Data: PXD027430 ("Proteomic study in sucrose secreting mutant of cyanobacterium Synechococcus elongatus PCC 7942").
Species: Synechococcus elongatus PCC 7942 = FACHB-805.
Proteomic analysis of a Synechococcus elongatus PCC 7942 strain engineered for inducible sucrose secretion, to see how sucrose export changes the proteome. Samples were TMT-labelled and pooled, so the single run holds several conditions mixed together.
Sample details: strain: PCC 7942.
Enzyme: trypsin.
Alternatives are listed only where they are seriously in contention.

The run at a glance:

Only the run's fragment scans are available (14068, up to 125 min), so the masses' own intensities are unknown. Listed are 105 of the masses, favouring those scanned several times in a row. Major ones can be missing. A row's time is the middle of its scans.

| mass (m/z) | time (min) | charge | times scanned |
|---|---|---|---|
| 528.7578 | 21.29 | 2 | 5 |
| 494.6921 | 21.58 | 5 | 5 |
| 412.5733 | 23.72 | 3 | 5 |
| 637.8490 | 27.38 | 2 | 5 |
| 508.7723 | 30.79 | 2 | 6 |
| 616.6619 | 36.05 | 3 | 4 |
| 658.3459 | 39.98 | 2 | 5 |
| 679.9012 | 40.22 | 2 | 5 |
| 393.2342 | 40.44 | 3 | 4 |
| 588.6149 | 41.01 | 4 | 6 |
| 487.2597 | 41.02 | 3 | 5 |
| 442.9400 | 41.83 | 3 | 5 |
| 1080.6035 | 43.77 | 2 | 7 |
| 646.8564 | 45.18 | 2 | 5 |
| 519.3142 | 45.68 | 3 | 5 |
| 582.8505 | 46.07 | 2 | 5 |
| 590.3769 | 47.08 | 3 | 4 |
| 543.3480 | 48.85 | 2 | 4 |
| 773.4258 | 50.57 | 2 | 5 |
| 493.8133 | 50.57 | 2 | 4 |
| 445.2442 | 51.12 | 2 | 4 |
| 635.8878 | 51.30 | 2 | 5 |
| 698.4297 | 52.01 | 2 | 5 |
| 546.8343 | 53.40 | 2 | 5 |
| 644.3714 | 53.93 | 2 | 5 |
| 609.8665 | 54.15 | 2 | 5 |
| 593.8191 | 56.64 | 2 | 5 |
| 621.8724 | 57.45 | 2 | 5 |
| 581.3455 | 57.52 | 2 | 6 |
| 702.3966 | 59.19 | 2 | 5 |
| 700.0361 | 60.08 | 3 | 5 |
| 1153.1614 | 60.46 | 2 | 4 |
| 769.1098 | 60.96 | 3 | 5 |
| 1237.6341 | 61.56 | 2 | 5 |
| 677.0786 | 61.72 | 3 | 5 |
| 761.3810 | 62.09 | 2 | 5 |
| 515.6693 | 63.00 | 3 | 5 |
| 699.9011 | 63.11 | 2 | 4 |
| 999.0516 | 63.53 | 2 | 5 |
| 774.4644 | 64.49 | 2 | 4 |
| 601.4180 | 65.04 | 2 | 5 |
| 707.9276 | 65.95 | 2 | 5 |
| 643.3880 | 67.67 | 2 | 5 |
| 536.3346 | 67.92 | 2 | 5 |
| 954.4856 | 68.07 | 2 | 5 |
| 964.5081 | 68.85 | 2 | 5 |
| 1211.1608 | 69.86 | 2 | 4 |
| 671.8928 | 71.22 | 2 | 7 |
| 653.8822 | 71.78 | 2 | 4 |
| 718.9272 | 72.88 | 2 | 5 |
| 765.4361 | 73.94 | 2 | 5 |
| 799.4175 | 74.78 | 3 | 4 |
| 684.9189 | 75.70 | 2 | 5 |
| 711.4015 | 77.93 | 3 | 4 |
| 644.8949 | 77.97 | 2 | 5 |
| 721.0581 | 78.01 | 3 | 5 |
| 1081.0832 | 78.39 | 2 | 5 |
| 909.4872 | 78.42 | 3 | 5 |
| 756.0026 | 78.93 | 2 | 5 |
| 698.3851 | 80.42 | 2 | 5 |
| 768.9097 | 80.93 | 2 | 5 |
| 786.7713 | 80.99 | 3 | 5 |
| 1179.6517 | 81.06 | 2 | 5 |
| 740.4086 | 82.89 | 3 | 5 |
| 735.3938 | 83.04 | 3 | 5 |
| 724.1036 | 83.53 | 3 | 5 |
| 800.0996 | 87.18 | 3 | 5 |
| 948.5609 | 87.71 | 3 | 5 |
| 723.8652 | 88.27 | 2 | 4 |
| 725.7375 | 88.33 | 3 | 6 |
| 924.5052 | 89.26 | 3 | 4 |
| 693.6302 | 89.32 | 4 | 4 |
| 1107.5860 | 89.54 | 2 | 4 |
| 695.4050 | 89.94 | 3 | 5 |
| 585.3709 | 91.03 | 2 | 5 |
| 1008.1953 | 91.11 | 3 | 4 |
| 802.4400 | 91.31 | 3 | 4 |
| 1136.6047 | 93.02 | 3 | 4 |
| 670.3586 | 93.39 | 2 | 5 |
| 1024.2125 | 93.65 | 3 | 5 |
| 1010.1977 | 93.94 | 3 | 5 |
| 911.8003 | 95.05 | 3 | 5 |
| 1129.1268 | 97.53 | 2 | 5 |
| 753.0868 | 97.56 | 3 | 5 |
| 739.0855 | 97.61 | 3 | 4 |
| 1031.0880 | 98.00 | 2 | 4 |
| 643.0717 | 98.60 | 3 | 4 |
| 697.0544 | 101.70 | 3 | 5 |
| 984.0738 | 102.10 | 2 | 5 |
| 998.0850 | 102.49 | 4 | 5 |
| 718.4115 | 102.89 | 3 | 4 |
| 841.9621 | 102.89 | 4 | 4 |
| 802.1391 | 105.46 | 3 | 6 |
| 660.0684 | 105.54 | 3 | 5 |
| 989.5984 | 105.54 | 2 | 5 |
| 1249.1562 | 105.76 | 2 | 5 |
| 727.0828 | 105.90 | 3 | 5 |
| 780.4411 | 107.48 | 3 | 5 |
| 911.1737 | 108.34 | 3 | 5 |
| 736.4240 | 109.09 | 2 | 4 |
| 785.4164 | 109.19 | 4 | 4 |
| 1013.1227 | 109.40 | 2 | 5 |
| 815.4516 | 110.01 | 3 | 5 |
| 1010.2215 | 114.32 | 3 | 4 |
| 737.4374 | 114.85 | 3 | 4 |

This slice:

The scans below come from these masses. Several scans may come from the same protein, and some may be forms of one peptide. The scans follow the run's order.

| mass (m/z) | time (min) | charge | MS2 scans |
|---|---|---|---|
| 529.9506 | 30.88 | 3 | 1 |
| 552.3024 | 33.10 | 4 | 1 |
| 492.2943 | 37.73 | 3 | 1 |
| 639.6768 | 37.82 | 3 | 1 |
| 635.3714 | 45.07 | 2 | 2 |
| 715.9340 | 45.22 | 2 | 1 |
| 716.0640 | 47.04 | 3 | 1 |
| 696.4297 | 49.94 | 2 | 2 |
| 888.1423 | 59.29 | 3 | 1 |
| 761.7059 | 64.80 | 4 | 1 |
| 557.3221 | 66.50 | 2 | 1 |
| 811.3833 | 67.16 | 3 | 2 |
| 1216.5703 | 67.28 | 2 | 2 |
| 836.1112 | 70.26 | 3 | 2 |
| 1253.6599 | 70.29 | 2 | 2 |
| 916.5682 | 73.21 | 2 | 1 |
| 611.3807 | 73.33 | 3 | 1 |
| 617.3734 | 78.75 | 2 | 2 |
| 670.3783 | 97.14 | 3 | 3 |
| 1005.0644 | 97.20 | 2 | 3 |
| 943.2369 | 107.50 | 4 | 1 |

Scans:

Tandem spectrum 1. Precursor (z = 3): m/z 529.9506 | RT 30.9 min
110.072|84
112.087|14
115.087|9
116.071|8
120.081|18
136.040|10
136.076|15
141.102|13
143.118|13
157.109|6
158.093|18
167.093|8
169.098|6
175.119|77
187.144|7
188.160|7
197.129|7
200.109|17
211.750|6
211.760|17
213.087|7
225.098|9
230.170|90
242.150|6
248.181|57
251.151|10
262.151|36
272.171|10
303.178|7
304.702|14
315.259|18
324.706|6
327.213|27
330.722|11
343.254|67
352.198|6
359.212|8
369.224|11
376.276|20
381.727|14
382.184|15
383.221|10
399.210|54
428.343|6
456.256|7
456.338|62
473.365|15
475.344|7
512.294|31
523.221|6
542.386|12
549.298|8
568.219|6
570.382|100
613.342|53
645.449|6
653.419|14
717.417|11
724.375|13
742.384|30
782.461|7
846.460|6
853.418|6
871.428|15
Identified fragments: 175.119 -> y1, 262.151 -> y2, 399.210 -> y3, 200.109 -> y3 2+, 512.294 -> y4, 613.342 -> y5, 742.384 -> y6, 871.428 -> y7, 343.254 -> b1, 456.338 -> b2, 570.382 -> b3, 717.417 -> b4, 846.460 -> b5, 157.109 -> y1-H2O, 158.093 -> y1-NH3, 382.184 -> y3-NH3, 724.375 -> y6-H2O, 853.418 -> y7-H2O, 653.419 -> b4-CH4SO, 782.461 -> b5-CH4SO, 315.259 -> a1, 428.343 -> a2, 542.386 -> a3, 225.098 -> int HS, 251.151 -> int LH, 352.198 -> int TLH, 110.072 -> immonium H, 112.087 -> immonium R-NH3, 230.170 -> cleaved tag
Ranked matches:
  (tmt)-LLNM(ox)EETLHSR, probability 99%
Source protein: ATPase (Synpcc7942_0260, Q31RM7)

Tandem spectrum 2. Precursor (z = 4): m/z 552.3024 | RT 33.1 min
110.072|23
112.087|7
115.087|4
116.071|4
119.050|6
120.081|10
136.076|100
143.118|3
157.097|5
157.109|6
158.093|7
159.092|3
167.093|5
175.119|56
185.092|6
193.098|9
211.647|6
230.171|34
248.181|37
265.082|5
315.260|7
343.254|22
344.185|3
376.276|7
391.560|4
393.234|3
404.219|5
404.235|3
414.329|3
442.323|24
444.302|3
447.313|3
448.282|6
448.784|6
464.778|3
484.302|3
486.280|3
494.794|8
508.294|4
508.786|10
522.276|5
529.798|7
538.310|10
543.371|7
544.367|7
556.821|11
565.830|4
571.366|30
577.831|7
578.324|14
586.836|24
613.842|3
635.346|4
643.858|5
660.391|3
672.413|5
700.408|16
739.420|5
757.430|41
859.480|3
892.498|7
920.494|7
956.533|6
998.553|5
Identified fragments: 175.119 -> y1, 444.302 -> y3, 494.794 -> y8 2+, 538.310 -> y9 2+, 586.836 -> y10 2+, 391.560 -> y10 3+, 643.858 -> y11 2+, 343.254 -> b1, 442.323 -> b2, 571.366 -> b3, 700.408 -> b4, 757.430 -> b5, 920.494 -> b6, 157.109 -> y1-H2O, 158.093 -> y1-NH3, 486.280 -> y8-NH3 2+, 529.798 -> y9-NH3 2+, 577.831 -> y10-H2O 2+, 578.324 -> y10-NH3 2+, 635.346 -> y11-NH3 2+, 739.420 -> b5-H2O, 315.260 -> a1, 414.329 -> a2, 543.371 -> a3, 672.413 -> a4, 892.498 -> a6, 157.097 -> int PS-CO, 185.092 -> int PS, 112.087 -> immonium R-NH3, 136.076 -> immonium Y, 230.171 -> cleaved tag
Ranked matches:
  (tmt)-LVEEGYNPSYGARPLRR, probability 99%
Source protein: ATPase (Synpcc7942_0260, Q31RM7)

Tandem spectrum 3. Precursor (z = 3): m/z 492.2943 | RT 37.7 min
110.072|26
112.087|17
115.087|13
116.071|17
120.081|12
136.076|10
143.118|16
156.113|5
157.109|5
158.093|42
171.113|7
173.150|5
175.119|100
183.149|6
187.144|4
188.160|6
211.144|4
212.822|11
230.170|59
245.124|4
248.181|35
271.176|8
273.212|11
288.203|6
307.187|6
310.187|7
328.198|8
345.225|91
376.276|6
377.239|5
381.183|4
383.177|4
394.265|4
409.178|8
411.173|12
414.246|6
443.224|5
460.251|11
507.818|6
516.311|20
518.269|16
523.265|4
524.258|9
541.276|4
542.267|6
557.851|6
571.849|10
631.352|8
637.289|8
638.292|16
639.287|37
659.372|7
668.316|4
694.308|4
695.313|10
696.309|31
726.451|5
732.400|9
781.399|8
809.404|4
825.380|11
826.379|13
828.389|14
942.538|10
Identified fragments: 175.119 -> y1, 518.269 -> y5, 631.352 -> y6, 732.400 -> y7, 942.538 -> y9, 377.239 -> b1, 507.818 -> b7 2+, 571.849 -> b8 2+, 157.109 -> y1-H2O, 158.093 -> y1-NH3, 245.124 -> y2-NH3, 516.311 -> b2-NH3, 307.187 -> b3-NH3 2+, 726.451 -> b4-NH3, 112.087 -> immonium R-NH3, 120.081 -> immonium F, 230.170 -> cleaved tag
Ranked matches:
  (tmt)-FRPLTLGQASR, probability 99%
Source protein: tRNA uridine 5-carboxymethylaminomethyl modification enzyme MnmG (mnmG, Q31KG6)

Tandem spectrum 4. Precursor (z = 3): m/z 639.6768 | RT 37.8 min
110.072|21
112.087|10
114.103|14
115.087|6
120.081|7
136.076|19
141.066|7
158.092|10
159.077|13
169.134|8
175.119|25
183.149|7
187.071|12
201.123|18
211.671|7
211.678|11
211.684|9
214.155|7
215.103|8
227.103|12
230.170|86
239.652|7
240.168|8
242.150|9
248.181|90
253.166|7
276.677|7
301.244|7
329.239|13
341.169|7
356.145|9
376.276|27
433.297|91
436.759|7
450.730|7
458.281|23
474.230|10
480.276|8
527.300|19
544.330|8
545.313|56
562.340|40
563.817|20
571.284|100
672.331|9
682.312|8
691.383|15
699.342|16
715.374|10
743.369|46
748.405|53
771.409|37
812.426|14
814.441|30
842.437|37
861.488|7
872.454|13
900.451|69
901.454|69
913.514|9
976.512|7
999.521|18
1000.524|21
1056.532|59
Identified fragments: 376.276 -> y1, 433.297 -> y2, 562.340 -> y3, 691.383 -> y4, 748.405 -> y5, 861.488 -> y6, 976.512 -> y7, 571.284 -> b5, 672.331 -> b6, 743.369 -> b7, 842.437 -> b8, 1056.532 -> b10, 544.330 -> y3-H2O, 545.313 -> y3-NH3, 253.166 -> b2-NH3, 715.374 -> a7, 814.441 -> a8, 112.087 -> immonium R-NH3, 230.170 -> cleaved tag
Ranked matches:
  LREGDTAVVDIGEEGK(tmt), probability 99%
Source protein: ATPase (Synpcc7942_0260, Q31RM7)

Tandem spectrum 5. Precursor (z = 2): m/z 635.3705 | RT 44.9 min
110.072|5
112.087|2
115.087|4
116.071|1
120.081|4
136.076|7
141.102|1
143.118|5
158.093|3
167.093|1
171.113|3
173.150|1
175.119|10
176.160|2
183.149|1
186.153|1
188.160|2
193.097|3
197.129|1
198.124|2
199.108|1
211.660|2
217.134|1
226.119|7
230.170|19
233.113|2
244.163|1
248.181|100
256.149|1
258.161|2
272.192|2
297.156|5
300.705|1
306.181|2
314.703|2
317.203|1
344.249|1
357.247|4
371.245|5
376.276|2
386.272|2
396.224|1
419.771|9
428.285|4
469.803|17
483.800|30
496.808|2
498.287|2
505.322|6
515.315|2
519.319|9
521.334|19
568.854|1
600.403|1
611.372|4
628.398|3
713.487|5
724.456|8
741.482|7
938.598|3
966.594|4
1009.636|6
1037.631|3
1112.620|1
Identified fragments: 233.113 -> y2, 386.272 -> b1, 515.315 -> b2, 628.398 -> b3, 741.482 -> b4, 371.245 -> b4 2+, 419.771 -> b5 2+, 966.594 -> b6, 483.800 -> b6 2+, 1037.631 -> b7, 519.319 -> b7 2+, 568.854 -> b8 2+, 498.287 -> b2-NH3, 611.372 -> b3-NH3, 724.456 -> b4-NH3, 600.403 -> a3, 713.487 -> a4, 938.598 -> a6, 1009.636 -> a7, 297.156 -> int PQA, 396.224 -> int PQAV, 112.087 -> immonium R-NH3, 230.170 -> cleaved tag
Ranked matches:
  (tmt)-RELLPQAVD, probability 99%
Source protein: ATPase (Synpcc7942_0260, Q31RM7)

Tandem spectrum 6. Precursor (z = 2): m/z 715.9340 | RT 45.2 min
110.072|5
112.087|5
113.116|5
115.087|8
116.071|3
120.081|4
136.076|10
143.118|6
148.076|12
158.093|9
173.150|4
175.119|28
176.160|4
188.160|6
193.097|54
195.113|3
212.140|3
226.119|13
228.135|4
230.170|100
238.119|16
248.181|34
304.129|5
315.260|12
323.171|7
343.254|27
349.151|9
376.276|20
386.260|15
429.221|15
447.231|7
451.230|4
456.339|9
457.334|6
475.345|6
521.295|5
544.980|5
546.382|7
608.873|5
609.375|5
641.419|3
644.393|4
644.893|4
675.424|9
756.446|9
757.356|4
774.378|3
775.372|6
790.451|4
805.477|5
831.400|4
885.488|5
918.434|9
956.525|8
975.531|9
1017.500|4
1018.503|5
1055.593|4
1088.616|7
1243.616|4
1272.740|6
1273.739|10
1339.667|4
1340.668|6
Identified fragments: 376.276 -> y1, 475.345 -> y2, 546.382 -> y3, 675.424 -> y4, 790.451 -> y5, 975.531 -> y7, 1088.616 -> y8, 343.254 -> b1, 456.339 -> b2, 641.419 -> b4, 756.446 -> b5, 885.488 -> b6, 956.525 -> b7, 1055.593 -> b8, 457.334 -> y2-H2O, 315.260 -> a1, 230.170 -> cleaved tag
Ranked matches:
  (tmt)-LIGQDEAVK(tmt), probability 99%
Source protein: ATPase (Synpcc7942_0260, Q31RM7)

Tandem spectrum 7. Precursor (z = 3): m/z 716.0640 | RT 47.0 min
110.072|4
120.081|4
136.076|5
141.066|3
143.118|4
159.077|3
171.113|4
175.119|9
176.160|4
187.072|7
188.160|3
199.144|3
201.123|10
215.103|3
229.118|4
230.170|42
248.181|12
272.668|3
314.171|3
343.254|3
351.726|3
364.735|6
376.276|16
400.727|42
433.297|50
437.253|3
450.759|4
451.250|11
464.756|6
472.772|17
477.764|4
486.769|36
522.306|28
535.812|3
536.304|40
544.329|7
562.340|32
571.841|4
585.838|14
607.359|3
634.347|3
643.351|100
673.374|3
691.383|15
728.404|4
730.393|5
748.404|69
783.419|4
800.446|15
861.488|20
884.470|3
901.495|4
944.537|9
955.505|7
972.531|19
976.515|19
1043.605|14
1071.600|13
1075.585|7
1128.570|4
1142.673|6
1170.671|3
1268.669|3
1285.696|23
Compared with scan 4, the neutral mass is about 229.16 Da heavier. Shared peaks include that scan's y1, y2, y3, y4, y5, y6 and y7. Moved by the same mass: that scan's b5 to 800.446, b6 to 901.495, b7 to 972.531, b8 to 1071.600, b10 to 1285.696.
Identified fragments: 376.276 -> y1, 433.297 -> y2, 562.340 -> y3, 691.383 -> y4, 748.404 -> y5, 861.488 -> y6, 976.515 -> y7, 1075.585 -> y8, 343.254 -> b1, 800.446 -> b5, 400.727 -> b5 2+, 901.495 -> b6, 451.250 -> b6 2+, 972.531 -> b7, 486.769 -> b7 2+, 1071.600 -> b8, 536.304 -> b8 2+, 1170.671 -> b9, 585.838 -> b9 2+, 1285.696 -> b10, 643.351 -> b10 2+, 728.404 -> b12 2+, 544.329 -> y3-H2O, 272.668 -> y3-H2O 2+, 673.374 -> y4-H2O, 730.393 -> y5-H2O, 783.419 -> b5-NH3, 884.470 -> b6-NH3, 955.505 -> b7-NH3, 477.764 -> b7-H2O 2+, 1268.669 -> b10-NH3, 634.347 -> b10-H2O 2+, 944.537 -> a7, 1043.605 -> a8, 1142.673 -> a9, 143.118 -> int AV-CO, 159.077 -> int EG-CO, 171.113 -> int AV, 187.072 -> int EG, 199.144 -> int VV, 201.123 -> int DI-CO, 215.103 -> int VD, 229.118 -> int DI, 314.171 -> int VVD, 230.170 -> cleaved tag
Ranked matches:
  (tmt)-LREGDTAVVDIGEEGK(tmt), probability 99%
Source protein: ATPase (Synpcc7942_0260, Q31RM7)

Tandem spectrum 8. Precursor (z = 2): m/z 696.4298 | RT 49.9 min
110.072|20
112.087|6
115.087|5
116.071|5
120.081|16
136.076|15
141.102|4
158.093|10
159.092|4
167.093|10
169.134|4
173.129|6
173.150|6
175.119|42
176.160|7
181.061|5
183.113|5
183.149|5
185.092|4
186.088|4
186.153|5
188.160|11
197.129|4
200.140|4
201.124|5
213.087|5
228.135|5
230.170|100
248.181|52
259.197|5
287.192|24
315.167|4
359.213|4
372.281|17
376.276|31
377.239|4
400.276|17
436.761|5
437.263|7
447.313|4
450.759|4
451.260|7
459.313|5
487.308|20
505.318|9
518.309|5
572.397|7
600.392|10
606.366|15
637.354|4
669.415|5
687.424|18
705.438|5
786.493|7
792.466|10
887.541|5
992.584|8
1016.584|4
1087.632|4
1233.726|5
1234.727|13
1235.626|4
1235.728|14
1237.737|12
Identified fragments: 376.276 -> y1, 505.318 -> y2, 606.366 -> y3, 705.438 -> y4, 792.466 -> y5, 992.584 -> y7, 287.192 -> b1, 400.276 -> b2, 487.308 -> b3, 600.392 -> b4, 687.424 -> b5, 786.493 -> b6, 887.541 -> b7, 1016.584 -> b8, 669.415 -> b5-H2O, 259.197 -> a1, 372.281 -> a2, 459.313 -> a3, 572.397 -> a4, 230.170 -> cleaved tag
Ranked matches:
  (tmt)-GISLSVTEK(tmt), probability 99%
Source protein: ATPase (Synpcc7942_0260, Q31RM7)

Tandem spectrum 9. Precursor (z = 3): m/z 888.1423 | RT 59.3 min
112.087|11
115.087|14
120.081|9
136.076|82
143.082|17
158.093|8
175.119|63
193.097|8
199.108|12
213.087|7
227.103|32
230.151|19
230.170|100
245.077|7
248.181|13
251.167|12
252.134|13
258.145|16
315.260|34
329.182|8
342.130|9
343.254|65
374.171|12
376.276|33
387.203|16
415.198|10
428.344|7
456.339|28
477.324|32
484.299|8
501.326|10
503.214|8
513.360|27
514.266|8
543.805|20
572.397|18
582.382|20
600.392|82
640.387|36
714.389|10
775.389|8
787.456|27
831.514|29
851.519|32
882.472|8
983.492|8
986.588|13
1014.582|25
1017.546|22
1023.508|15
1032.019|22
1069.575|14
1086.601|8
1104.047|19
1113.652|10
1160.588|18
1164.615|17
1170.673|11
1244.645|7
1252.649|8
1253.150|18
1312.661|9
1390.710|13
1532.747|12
Identified fragments: 175.119 -> y1, 501.326 -> y4, 251.167 -> y4 2+, 1086.601 -> y10, 543.805 -> y10 2+, 775.389 -> y14 2+, 983.492 -> y18 2+, 1032.019 -> y19 2+, 1104.047 -> y21 2+, 1160.588 -> y22 2+, 343.254 -> b1, 456.339 -> b2, 513.360 -> b3, 600.392 -> b4, 851.519 -> b7, 1014.582 -> b8, 1113.652 -> b9, 1170.673 -> b10, 1244.645 -> b22 2+, 158.093 -> y1-NH3, 484.299 -> y4-NH3, 714.389 -> y6-NH3, 1069.575 -> y10-NH3, 1312.661 -> y12-NH3, 1532.747 -> y14-NH3, 1023.508 -> y19-NH3 2+, 582.382 -> b4-H2O, 315.260 -> a1, 428.344 -> a2, 572.397 -> a4, 986.588 -> a8, 882.472 -> precursor-NH3 3+, 252.134 -> int PPG, 258.145 -> int IGS, 415.198 -> int PPGY, 514.266 -> int PPGYV, 112.087 -> immonium R-NH3, 136.076 -> immonium Y, 230.170 -> cleaved tag
Ranked matches:
  (tmt)-LIGSPPGYVGYNEGGQLTEAVRR, probability 99%
Source protein: ATPase (Synpcc7942_0260, Q31RM7)

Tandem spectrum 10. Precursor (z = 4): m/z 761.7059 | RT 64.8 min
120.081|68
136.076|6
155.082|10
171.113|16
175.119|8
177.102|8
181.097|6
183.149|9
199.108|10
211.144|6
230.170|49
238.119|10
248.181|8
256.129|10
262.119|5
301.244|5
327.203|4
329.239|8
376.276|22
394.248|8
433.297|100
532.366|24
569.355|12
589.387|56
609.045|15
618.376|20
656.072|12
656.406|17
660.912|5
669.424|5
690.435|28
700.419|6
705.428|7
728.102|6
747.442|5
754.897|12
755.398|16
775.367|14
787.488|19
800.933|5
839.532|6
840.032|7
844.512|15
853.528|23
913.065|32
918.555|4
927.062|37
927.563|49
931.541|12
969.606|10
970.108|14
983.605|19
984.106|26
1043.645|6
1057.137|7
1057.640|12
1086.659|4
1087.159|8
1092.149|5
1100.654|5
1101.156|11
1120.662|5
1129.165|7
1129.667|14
Identified fragments: 376.276 -> y1, 433.297 -> y2, 532.366 -> y3, 589.387 -> y4, 690.435 -> y5, 787.488 -> y6, 394.248 -> y6 2+, 844.512 -> y7, 931.541 -> y8, 329.239 -> b1, 669.424 -> b8 2+, 853.528 -> b12 2+, 569.355 -> b12 3+, 927.062 -> b13 2+, 618.376 -> b13 3+, 983.605 -> b14 2+, 656.072 -> b14 3+, 1057.137 -> b15 2+, 1100.654 -> b16 2+, 1129.165 -> b17 2+, 660.912 -> b8-NH3 2+, 918.555 -> b13-NH3 2+, 1092.149 -> b16-NH3 2+, 1120.662 -> b17-NH3 2+, 301.244 -> a1, 155.082 -> int GP, 171.113 -> int GL, 181.097 -> int PT-H2O, 183.149 -> int PI-CO, 199.108 -> int PT, 211.144 -> int PI, 238.119 -> int GPT-H2O, 256.129 -> int GPT, 120.081 -> immonium F, 230.170 -> cleaved tag, 656.406 -> b14 3+ isotope, 927.563 -> b13 2+ isotope, 984.106 -> b14 2+ isotope, 1057.640 -> b15 2+ isotope, 1101.156 -> b16 2+ isotope, 1129.667 -> b17 2+ isotope
Ranked matches:
  (tmt)-VGLK(tmt)NPNRPIASFIFSGPTGVGK(tmt), probability 99%
Source protein: ATPase (Synpcc7942_0260, Q31RM7)

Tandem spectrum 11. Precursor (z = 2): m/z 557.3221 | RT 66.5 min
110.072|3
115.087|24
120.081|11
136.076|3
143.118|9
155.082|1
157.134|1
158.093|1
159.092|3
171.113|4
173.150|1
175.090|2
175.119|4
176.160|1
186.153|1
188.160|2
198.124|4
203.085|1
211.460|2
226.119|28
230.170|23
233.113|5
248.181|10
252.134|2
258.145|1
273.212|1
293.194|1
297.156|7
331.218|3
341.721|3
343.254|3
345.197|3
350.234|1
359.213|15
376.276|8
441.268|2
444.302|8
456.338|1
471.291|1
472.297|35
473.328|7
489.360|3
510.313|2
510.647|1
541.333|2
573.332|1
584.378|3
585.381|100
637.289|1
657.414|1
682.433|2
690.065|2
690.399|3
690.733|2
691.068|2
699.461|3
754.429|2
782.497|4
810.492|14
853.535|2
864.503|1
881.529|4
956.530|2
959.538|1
Against scan 5, the neutral mass is about 156.10 Da lighter. Shared peaks include scan 5's y2. Moved by the same mass: that scan's b2 to 359.213 (b1 here), b3 to 472.297 (b2 here), b4 to 585.381 (b3 here), b6 to 810.492 (b5 here), b7 to 881.529 (b6 here).
Identified fragments: 233.113 -> y2, 359.213 -> b1, 472.297 -> b2, 585.381 -> b3, 682.433 -> b4, 810.492 -> b5, 881.529 -> b6, 864.503 -> b6-NH3, 331.218 -> a1, 444.302 -> a2, 782.497 -> a5, 853.535 -> a6, 143.118 -> int AV-CO, 171.113 -> int AV, 198.124 -> int PQ-CO, 226.119 -> int PQ, 297.156 -> int PQA, 230.170 -> cleaved tag
Ranked matches:
  (tmt)-ELLPQAVD, probability 99%
Source protein: ATPase (Synpcc7942_0260, Q31RM7)

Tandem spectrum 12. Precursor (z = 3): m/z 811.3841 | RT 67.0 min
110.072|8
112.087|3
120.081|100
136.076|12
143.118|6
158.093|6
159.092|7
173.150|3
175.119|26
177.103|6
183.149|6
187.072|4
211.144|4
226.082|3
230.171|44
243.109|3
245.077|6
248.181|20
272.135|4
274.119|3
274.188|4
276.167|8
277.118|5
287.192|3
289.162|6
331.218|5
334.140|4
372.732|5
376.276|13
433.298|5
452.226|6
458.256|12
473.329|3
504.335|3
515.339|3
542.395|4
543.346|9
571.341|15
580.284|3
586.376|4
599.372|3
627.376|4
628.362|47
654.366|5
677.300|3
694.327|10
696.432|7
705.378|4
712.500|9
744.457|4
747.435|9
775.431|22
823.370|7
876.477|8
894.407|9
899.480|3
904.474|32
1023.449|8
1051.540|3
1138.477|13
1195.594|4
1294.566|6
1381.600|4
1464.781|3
Identified fragments: 175.119 -> y1, 289.162 -> y2, 452.226 -> y3, 580.284 -> y4, 694.327 -> y5, 823.370 -> y6, 894.407 -> y7, 1023.449 -> y8, 1138.477 -> y9, 1294.566 -> y11, 1381.600 -> y12, 287.192 -> b1, 458.256 -> b4, 571.341 -> b5, 628.362 -> b6, 775.431 -> b7, 904.474 -> b8, 1051.540 -> b9, 1195.594 -> b11, 158.093 -> y1-NH3, 272.135 -> y2-NH3, 677.300 -> y5-NH3, 543.346 -> a5, 747.435 -> a7, 876.477 -> a8, 243.109 -> int NQ, 245.077 -> int DE, 277.118 -> int FE, 334.140 -> int GFE, 112.087 -> immonium R-NH3, 120.081 -> immonium F, 136.076 -> immonium Y, 230.171 -> cleaved tag
Ranked matches:
  (tmt)-GGGGLGFEFSGVDEAENQYNR, probability 99%
Source protein: ATPase (Synpcc7942_0260, Q31RM7)

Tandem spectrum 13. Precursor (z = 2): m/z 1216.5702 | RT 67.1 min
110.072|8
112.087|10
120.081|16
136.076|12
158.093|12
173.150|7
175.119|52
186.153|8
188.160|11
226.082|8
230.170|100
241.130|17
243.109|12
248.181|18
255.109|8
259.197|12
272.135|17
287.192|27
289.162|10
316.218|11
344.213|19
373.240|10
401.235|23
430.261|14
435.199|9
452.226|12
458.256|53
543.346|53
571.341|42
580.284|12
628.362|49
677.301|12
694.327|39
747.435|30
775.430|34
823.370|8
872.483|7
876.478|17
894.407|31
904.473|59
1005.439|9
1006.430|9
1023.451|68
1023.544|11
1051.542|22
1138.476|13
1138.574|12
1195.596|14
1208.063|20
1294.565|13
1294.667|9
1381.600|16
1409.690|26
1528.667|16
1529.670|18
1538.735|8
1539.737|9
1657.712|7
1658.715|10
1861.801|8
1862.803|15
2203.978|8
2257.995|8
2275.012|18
Same neutral mass as scan 12, at another charge and at about the same time. Shared peaks include that scan's y4, y5, y6, y7, y8, y9, y11 and y12.
Identified fragments: 175.119 -> y1, 289.162 -> y2, 452.226 -> y3, 580.284 -> y4, 694.327 -> y5, 823.370 -> y6, 894.407 -> y7, 1023.451 -> y8, 1138.476 -> y9, 1294.565 -> y11, 1381.600 -> y12, 1528.667 -> y13, 1657.712 -> y14, 1861.801 -> y16, 287.192 -> b1, 344.213 -> b2, 401.235 -> b3, 458.256 -> b4, 571.341 -> b5, 628.362 -> b6, 775.430 -> b7, 904.473 -> b8, 1051.542 -> b9, 1138.574 -> b10, 1195.596 -> b11, 1294.667 -> b12, 1409.690 -> b13, 1538.735 -> b14, 158.093 -> y1-NH3, 272.135 -> y2-NH3, 435.199 -> y3-NH3, 677.301 -> y5-NH3, 1005.439 -> y8-H2O, 1006.430 -> y8-NH3, 259.197 -> a1, 316.218 -> a2, 373.240 -> a3, 430.261 -> a4, 543.346 -> a5, 747.435 -> a7, 876.478 -> a8, 1023.544 -> a9, 1208.063 -> precursor-NH3 2+, 243.109 -> int NQ, 112.087 -> immonium R-NH3, 120.081 -> immonium F, 136.076 -> immonium Y, 230.170 -> cleaved tag, 1529.670 -> y13 isotope, 1539.737 -> b14 isotope, 1658.715 -> y14 isotope, 1862.803 -> y16 isotope
Ranked matches:
  (tmt)-GGGGLGFEFSGVDEAENQYNR, probability 99%
Source protein: ATPase (Synpcc7942_0260, Q31RM7)

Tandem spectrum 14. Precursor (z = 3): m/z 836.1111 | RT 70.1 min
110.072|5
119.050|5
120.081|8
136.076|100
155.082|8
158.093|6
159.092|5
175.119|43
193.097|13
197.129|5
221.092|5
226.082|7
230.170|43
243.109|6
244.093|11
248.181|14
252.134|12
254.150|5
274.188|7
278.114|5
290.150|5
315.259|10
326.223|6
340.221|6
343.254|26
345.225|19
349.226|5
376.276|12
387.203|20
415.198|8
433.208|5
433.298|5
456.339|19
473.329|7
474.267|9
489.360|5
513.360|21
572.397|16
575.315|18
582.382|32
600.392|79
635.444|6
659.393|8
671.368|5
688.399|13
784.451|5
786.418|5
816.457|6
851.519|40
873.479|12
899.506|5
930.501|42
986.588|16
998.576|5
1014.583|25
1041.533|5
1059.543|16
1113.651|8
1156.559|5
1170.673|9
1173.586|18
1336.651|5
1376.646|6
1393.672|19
Against scan 9, the neutral mass is about 156.09 Da lighter. Recurring here: scan 9's b2, b3, b4, b7, b8, b9, b10 and y1. Moved by the same mass: that scan's y4 to 345.225 (y3 here), y10 to 930.501 (y9 here).
Identified fragments: 175.119 -> y1, 274.188 -> y2, 345.225 -> y3, 474.267 -> y4, 575.315 -> y5, 688.399 -> y6, 816.457 -> y7, 873.479 -> y8, 930.501 -> y9, 1059.543 -> y10, 1173.586 -> y11, 1336.651 -> y12, 1393.672 -> y13, 343.254 -> b1, 456.339 -> b2, 513.360 -> b3, 600.392 -> b4, 851.519 -> b7, 1014.583 -> b8, 1113.651 -> b9, 1170.673 -> b10, 158.093 -> y1-NH3, 671.368 -> y6-NH3, 1041.533 -> y10-H2O, 1156.559 -> y11-NH3, 1376.646 -> y13-NH3, 582.382 -> b4-H2O, 315.259 -> a1, 572.397 -> a4, 986.588 -> a8, 155.082 -> int PG, 193.097 -> int GY-CO, 221.092 -> int GY, 226.082 -> int NE-H2O, 243.109 -> int GGQ, 244.093 -> int NE, 252.134 -> int PPG, 278.114 -> int YN, 415.198 -> int PPGY, 136.076 -> immonium Y, 230.170 -> cleaved tag
Ranked matches:
  (tmt)-LIGSPPGYVGYNEGGQLTEAVR, probability 99%
Source protein: ATPase (Synpcc7942_0260, Q31RM7)

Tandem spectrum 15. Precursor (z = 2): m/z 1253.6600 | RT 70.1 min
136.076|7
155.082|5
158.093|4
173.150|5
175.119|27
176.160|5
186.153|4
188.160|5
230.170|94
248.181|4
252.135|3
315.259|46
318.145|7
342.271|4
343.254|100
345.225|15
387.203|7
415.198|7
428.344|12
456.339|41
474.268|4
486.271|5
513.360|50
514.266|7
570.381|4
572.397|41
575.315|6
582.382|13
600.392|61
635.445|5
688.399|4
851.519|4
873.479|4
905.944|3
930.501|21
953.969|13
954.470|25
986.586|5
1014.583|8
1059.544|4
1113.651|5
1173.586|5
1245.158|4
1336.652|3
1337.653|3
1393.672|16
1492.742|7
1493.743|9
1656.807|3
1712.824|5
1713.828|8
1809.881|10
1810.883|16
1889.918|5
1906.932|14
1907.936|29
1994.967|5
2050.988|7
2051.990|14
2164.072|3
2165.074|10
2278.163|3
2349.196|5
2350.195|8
Same neutral mass as scan 14, in a different charge state and at about the same time. Recurring here: that scan's y5, y6, y8, y9, y10, y11, y12 and y13.
Identified fragments: 175.119 -> y1, 345.225 -> y3, 474.268 -> y4, 575.315 -> y5, 688.399 -> y6, 873.479 -> y8, 930.501 -> y9, 1059.544 -> y10, 1173.586 -> y11, 1336.652 -> y12, 1393.672 -> y13, 1492.742 -> y14, 1712.824 -> y16, 1809.881 -> y17, 1906.932 -> y18, 953.969 -> y18 2+, 2050.988 -> y20, 2164.072 -> y21, 343.254 -> b1, 456.339 -> b2, 513.360 -> b3, 600.392 -> b4, 851.519 -> b7, 1014.583 -> b8, 1113.651 -> b9, 158.093 -> y1-NH3, 1889.918 -> y18-NH3, 582.382 -> b4-H2O, 315.259 -> a1, 428.344 -> a2, 572.397 -> a4, 986.586 -> a8, 1245.158 -> precursor-NH3 2+, 155.082 -> int PG, 252.135 -> int PPG, 318.145 -> int PGY, 415.198 -> int PPGY, 514.266 -> int PPGYV, 136.076 -> immonium Y, 230.170 -> cleaved tag, 954.470 -> y18 2+ isotope, 1337.653 -> y12 isotope, 1493.743 -> y14 isotope, 1713.828 -> y16 isotope, 1810.883 -> y17 isotope, 1907.936 -> y18 isotope, 2051.990 -> y20 isotope
Ranked matches:
  (tmt)-LIGSPPGYVGYNEGGQLTEAVR, probability 99%
Source protein: ATPase (Synpcc7942_0260, Q31RM7)

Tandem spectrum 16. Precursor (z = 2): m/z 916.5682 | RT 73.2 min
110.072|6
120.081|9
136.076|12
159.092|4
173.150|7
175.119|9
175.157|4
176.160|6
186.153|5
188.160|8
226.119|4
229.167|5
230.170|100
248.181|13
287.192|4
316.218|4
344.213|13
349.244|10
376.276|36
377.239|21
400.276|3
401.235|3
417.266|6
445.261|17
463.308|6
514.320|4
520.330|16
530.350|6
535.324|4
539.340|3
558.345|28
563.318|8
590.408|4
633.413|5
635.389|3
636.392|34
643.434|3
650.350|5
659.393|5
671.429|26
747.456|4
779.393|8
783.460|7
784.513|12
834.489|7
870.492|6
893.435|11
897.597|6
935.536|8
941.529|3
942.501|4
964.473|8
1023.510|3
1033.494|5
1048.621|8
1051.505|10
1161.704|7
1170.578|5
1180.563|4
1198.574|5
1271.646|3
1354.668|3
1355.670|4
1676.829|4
Identified fragments: 376.276 -> y1, 463.308 -> y2, 520.330 -> y3, 633.413 -> y4, 747.456 -> y5, 834.489 -> y6, 935.536 -> y7, 1048.621 -> y8, 1161.704 -> y9, 344.213 -> b1, 445.261 -> b2, 558.345 -> b3, 671.429 -> b4, 784.513 -> b5, 897.597 -> b6, 316.218 -> a1, 417.266 -> a2, 530.350 -> a3, 643.434 -> a4, 230.170 -> cleaved tag
Ranked matches:
  (tmt)-NTLIILTSNIGSK(tmt), probability 99%
Source protein: ATPase (Synpcc7942_0260, Q31RM7)
Another precursor seems to contribute: (tmt)-FWSENASFPYK(tmt) (2+, m/z 917.48): 539.340 -> y2, 563.318 -> b2, 636.392 -> y3, 650.350 -> b3, 779.393 -> b4, 783.460 -> y4, 870.492 -> y5, 893.435 -> b5, 941.529 -> y6, 964.473 -> b6, 1051.505 -> b7, 1198.574 -> b8, 1271.646 -> y9

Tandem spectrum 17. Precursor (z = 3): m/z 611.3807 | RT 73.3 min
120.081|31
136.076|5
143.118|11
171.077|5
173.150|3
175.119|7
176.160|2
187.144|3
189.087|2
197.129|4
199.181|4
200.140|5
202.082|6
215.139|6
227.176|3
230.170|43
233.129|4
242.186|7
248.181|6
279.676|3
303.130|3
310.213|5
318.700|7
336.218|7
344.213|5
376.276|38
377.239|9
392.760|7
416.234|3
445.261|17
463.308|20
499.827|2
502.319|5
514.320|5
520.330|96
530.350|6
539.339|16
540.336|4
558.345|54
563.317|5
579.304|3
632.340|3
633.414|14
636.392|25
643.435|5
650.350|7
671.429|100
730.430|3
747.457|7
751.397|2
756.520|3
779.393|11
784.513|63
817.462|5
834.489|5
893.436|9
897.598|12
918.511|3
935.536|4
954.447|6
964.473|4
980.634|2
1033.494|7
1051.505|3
The same neutral mass as scan 16, at another charge and at about the same time. Shared peaks include scan 16's b6, y1, y2, y3, y4, y5, y6 and y7.
Identified fragments: 376.276 -> y1, 463.308 -> y2, 520.330 -> y3, 633.414 -> y4, 747.457 -> y5, 834.489 -> y6, 935.536 -> y7, 344.213 -> b1, 445.261 -> b2, 558.345 -> b3, 671.429 -> b4, 784.513 -> b5, 897.598 -> b6, 502.319 -> y3-H2O, 730.430 -> y5-NH3, 817.462 -> y6-NH3, 918.511 -> y7-NH3, 540.336 -> b3-H2O, 980.634 -> b7-H2O, 530.350 -> a3, 643.435 -> a4, 756.520 -> a5, 171.077 -> int TS-H2O, 187.144 -> int TL-CO, 189.087 -> int TS, 197.129 -> int TL-H2O, 199.181 -> int LI-CO, 202.082 -> int SN, 215.139 -> int TL, 227.176 -> int LI, 303.130 -> int TSN, 230.170 -> cleaved tag
Ranked matches:
  (tmt)-NTLIILTSNIGSK(tmt), probability 99%
Source protein: ATPase (Synpcc7942_0260, Q31RM7)
Another precursor seems to contribute: (tmt)-FWSENASFPYK(tmt) (3+, m/z 611.99): 539.339 -> y2, 563.317 -> b2, 636.392 -> y3, 650.350 -> b3, 779.393 -> b4, 893.436 -> b5, 964.473 -> b6, 1051.505 -> b7

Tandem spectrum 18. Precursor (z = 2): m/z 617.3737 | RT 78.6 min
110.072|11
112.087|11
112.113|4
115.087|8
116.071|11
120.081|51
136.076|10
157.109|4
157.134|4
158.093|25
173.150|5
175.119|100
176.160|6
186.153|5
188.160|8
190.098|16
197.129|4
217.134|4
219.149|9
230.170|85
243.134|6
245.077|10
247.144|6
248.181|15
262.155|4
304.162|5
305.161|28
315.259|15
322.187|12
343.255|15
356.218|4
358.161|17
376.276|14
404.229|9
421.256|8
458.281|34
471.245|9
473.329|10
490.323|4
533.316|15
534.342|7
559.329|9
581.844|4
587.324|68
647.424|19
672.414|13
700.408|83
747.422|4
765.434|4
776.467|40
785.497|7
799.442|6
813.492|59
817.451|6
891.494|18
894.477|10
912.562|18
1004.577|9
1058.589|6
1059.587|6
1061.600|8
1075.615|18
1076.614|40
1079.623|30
Identified fragments: 175.119 -> y1, 322.187 -> y2, 421.256 -> y3, 534.342 -> y4, 647.424 -> y5, 776.467 -> y6, 891.494 -> y7, 343.255 -> b1, 458.281 -> b2, 587.324 -> b3, 700.408 -> b4, 813.492 -> b5, 912.562 -> b6, 157.109 -> y1-H2O, 158.093 -> y1-NH3, 305.161 -> y2-NH3, 404.229 -> y3-NH3, 315.259 -> a1, 559.329 -> a3, 672.414 -> a4, 785.497 -> a5, 219.149 -> int VF-CO, 243.134 -> int EI, 245.077 -> int DE, 247.144 -> int VF, 356.218 -> int EII, 358.161 -> int DEI, 471.245 -> int DEII, 112.087 -> immonium R-NH3, 120.081 -> immonium F, 230.170 -> cleaved tag
Ranked matches:
  (tmt)-LDEIIVFR, probability 99%
Source protein: ATPase (Synpcc7942_0260, Q31RM7)

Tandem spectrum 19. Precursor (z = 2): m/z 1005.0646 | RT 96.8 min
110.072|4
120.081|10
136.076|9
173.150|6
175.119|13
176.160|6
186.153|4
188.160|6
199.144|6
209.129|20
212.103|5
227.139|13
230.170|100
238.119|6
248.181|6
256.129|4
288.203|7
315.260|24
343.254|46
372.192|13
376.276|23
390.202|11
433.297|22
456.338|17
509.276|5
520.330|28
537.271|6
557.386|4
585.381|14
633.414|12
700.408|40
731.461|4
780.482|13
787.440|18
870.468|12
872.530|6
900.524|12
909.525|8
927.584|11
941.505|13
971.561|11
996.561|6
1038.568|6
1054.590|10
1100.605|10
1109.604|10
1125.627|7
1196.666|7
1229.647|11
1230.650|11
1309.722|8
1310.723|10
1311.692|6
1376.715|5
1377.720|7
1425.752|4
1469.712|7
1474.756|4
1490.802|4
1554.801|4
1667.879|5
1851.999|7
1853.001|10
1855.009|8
Identified fragments: 376.276 -> y1, 433.297 -> y2, 520.330 -> y3, 633.414 -> y4, 780.482 -> y5, 909.525 -> y6, 1038.568 -> y7, 1109.604 -> y8, 1309.722 -> y10, 343.254 -> b1, 456.338 -> b2, 585.381 -> b3, 700.408 -> b4, 787.440 -> b5, 900.524 -> b6, 971.561 -> b7, 1100.605 -> b8, 1229.647 -> b9, 1376.715 -> b10, 315.260 -> a1, 557.386 -> a3, 872.530 -> a6, 372.192 -> int EFL-H2O, 390.202 -> int EFL, 120.081 -> immonium F, 230.170 -> cleaved tag, 1230.650 -> b9 isotope, 1310.723 -> y10 isotope, 1377.720 -> b10 isotope
Ranked matches:
  (tmt)-LLEDSLAEEFLSGK(tmt), probability 99%
Source protein: ATPase (Synpcc7942_0260, Q31RM7)

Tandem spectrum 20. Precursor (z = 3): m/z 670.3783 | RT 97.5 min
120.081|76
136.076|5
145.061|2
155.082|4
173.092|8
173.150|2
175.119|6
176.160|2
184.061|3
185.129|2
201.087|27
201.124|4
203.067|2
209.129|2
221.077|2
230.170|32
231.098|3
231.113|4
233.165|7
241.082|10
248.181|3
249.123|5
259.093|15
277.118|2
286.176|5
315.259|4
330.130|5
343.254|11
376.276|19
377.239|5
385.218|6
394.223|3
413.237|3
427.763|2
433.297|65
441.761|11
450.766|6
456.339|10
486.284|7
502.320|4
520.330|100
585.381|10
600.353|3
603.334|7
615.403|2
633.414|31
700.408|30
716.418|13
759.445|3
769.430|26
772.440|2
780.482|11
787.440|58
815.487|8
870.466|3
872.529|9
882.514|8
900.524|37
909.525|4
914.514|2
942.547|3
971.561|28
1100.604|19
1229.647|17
The same neutral mass as scan 19, in a different charge state. The peaks in common include that scan's b8, b9, y1, y2, y3, y4, y5 and y6.
Identified fragments: 376.276 -> y1, 433.297 -> y2, 520.330 -> y3, 633.414 -> y4, 780.482 -> y5, 909.525 -> y6, 343.254 -> b1, 456.339 -> b2, 585.381 -> b3, 700.408 -> b4, 787.440 -> b5, 900.524 -> b6, 971.561 -> b7, 1100.604 -> b8, 1229.647 -> b9, 502.320 -> y3-H2O, 615.403 -> y4-H2O, 603.334 -> y9-NH3 2+, 769.430 -> b5-H2O, 882.514 -> b6-H2O, 315.259 -> a1, 759.445 -> a5, 872.529 -> a6, 145.061 -> int SG, 173.092 -> int AE-CO, 185.129 -> int LA, 201.087 -> int AE, 201.124 -> int SL, 203.067 -> int DS, 231.098 -> int EE-CO, 241.082 -> int EE-H2O, 249.123 -> int EF-CO, 259.093 -> int EE, 277.118 -> int EF, 330.130 -> int AEE, 120.081 -> immonium F, 230.170 -> cleaved tag
Ranked matches:
  (tmt)-LLEDSLAEEFLSGK(tmt), probability 99%
Source protein: ATPase (Synpcc7942_0260, Q31RM7)

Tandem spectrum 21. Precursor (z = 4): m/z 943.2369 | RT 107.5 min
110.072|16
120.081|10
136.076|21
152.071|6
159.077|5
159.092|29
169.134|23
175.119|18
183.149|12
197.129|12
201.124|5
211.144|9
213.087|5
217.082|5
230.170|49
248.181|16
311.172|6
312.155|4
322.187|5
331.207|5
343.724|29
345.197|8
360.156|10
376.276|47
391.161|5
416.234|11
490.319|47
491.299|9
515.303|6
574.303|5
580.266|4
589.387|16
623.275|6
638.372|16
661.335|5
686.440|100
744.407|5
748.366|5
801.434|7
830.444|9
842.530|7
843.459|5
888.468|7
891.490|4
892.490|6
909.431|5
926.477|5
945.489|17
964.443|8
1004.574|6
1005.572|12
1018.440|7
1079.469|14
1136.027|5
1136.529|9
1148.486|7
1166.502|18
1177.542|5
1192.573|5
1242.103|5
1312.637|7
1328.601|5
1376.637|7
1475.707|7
Identified fragments: 376.276 -> y1, 490.319 -> y2, 589.387 -> y3, 686.440 -> y4, 343.724 -> y4 2+, 842.530 -> y6, 416.234 -> b2, 574.303 -> b4, 661.335 -> b5, 748.366 -> b6, 964.443 -> b8, 1079.469 -> b9, 1166.502 -> b10, 1376.637 -> b12, 1475.707 -> b13, 1136.027 -> b20 2+, 1192.573 -> b21 2+, 1242.103 -> b22 2+, 1148.486 -> b10-H2O, 159.077 -> int GT, 169.134 -> int VP-CO, 183.149 -> int PI-CO, 197.129 -> int VP, 201.124 -> int VT, 211.144 -> int PI, 217.082 -> int TD, 311.172 -> int PVN, 322.187 -> int IAH, 110.072 -> immonium H, 159.092 -> immonium W, 230.170 -> cleaved tag, 1136.529 -> b20 2+ isotope
Ranked matches:
  (tmt)-ADGTSSTDDSPIVTEEDIAHIVASWTGVPVNK(tmt), probability 99%
Source protein: ATPase (Synpcc7942_0260, Q31RM7)

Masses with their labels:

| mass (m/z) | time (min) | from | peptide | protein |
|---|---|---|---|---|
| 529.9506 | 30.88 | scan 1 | (tmt)-LLNM(ox)EETLHSR | ATPase (Q31RM7) |
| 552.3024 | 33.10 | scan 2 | (tmt)-LVEEGYNPSYGARPLRR | ATPase (Q31RM7) |
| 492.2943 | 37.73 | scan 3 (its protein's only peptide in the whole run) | (tmt)-FRPLTLGQASR | mnmG (rests on one peptide) |
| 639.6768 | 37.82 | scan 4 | LREGDTAVVDIGEEGK(tmt) | ATPase (Q31RM7) |
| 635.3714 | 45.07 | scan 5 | (tmt)-RELLPQAVD | ATPase (Q31RM7) |
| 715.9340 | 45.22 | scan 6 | (tmt)-LIGQDEAVK(tmt) | ATPase (Q31RM7) |
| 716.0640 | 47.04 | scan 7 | (tmt)-LREGDTAVVDIGEEGK(tmt) | ATPase (Q31RM7) |
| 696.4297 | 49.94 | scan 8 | (tmt)-GISLSVTEK(tmt) | ATPase (Q31RM7) |
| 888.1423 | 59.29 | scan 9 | (tmt)-LIGSPPGYVGYNEGGQLTEAVRR | ATPase (Q31RM7) |
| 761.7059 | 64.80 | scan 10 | (tmt)-VGLK(tmt)NPNRPIASFIFSGPTGVGK(tmt) | ATPase (Q31RM7) |
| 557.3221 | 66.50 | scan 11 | (tmt)-ELLPQAVD | ATPase (Q31RM7) |
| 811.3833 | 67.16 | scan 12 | (tmt)-GGGGLGFEFSGVDEAENQYNR | ATPase (Q31RM7) |
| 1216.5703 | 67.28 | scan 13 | (tmt)-GGGGLGFEFSGVDEAENQYNR | ATPase (Q31RM7) |
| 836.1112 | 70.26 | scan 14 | (tmt)-LIGSPPGYVGYNEGGQLTEAVR | ATPase (Q31RM7) |
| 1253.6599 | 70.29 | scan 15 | (tmt)-LIGSPPGYVGYNEGGQLTEAVR | ATPase (Q31RM7) |
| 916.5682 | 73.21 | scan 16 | (tmt)-NTLIILTSNIGSK(tmt) | ATPase (Q31RM7) |
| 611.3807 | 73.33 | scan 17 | (tmt)-NTLIILTSNIGSK(tmt) | ATPase (Q31RM7) |
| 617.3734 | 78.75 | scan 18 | (tmt)-LDEIIVFR | ATPase (Q31RM7) |
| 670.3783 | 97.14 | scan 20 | (tmt)-LLEDSLAEEFLSGK(tmt) | ATPase (Q31RM7) |
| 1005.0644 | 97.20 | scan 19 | (tmt)-LLEDSLAEEFLSGK(tmt) | ATPase (Q31RM7) |
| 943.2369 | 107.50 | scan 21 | (tmt)-ADGTSSTDDSPIVTEEDIAHIVASWTGVPVNK(tmt) | ATPase (Q31RM7) |

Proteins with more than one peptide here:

- Scans 1, 2, 4, 5, 6, 7, 8, 9, 10, 11, 12, 13, 14, 15, 16, 17, 18, 19, 20 and 21: 15 peptides of ATPase (Synpcc7942_0260, Q31RM7). These scans cover residues 461-492, 501-520, 531-553, 588-610, 653-665, 670-690, 711-718, 744-752, 757-773, 778-807 and 816-824 of its 824 residues.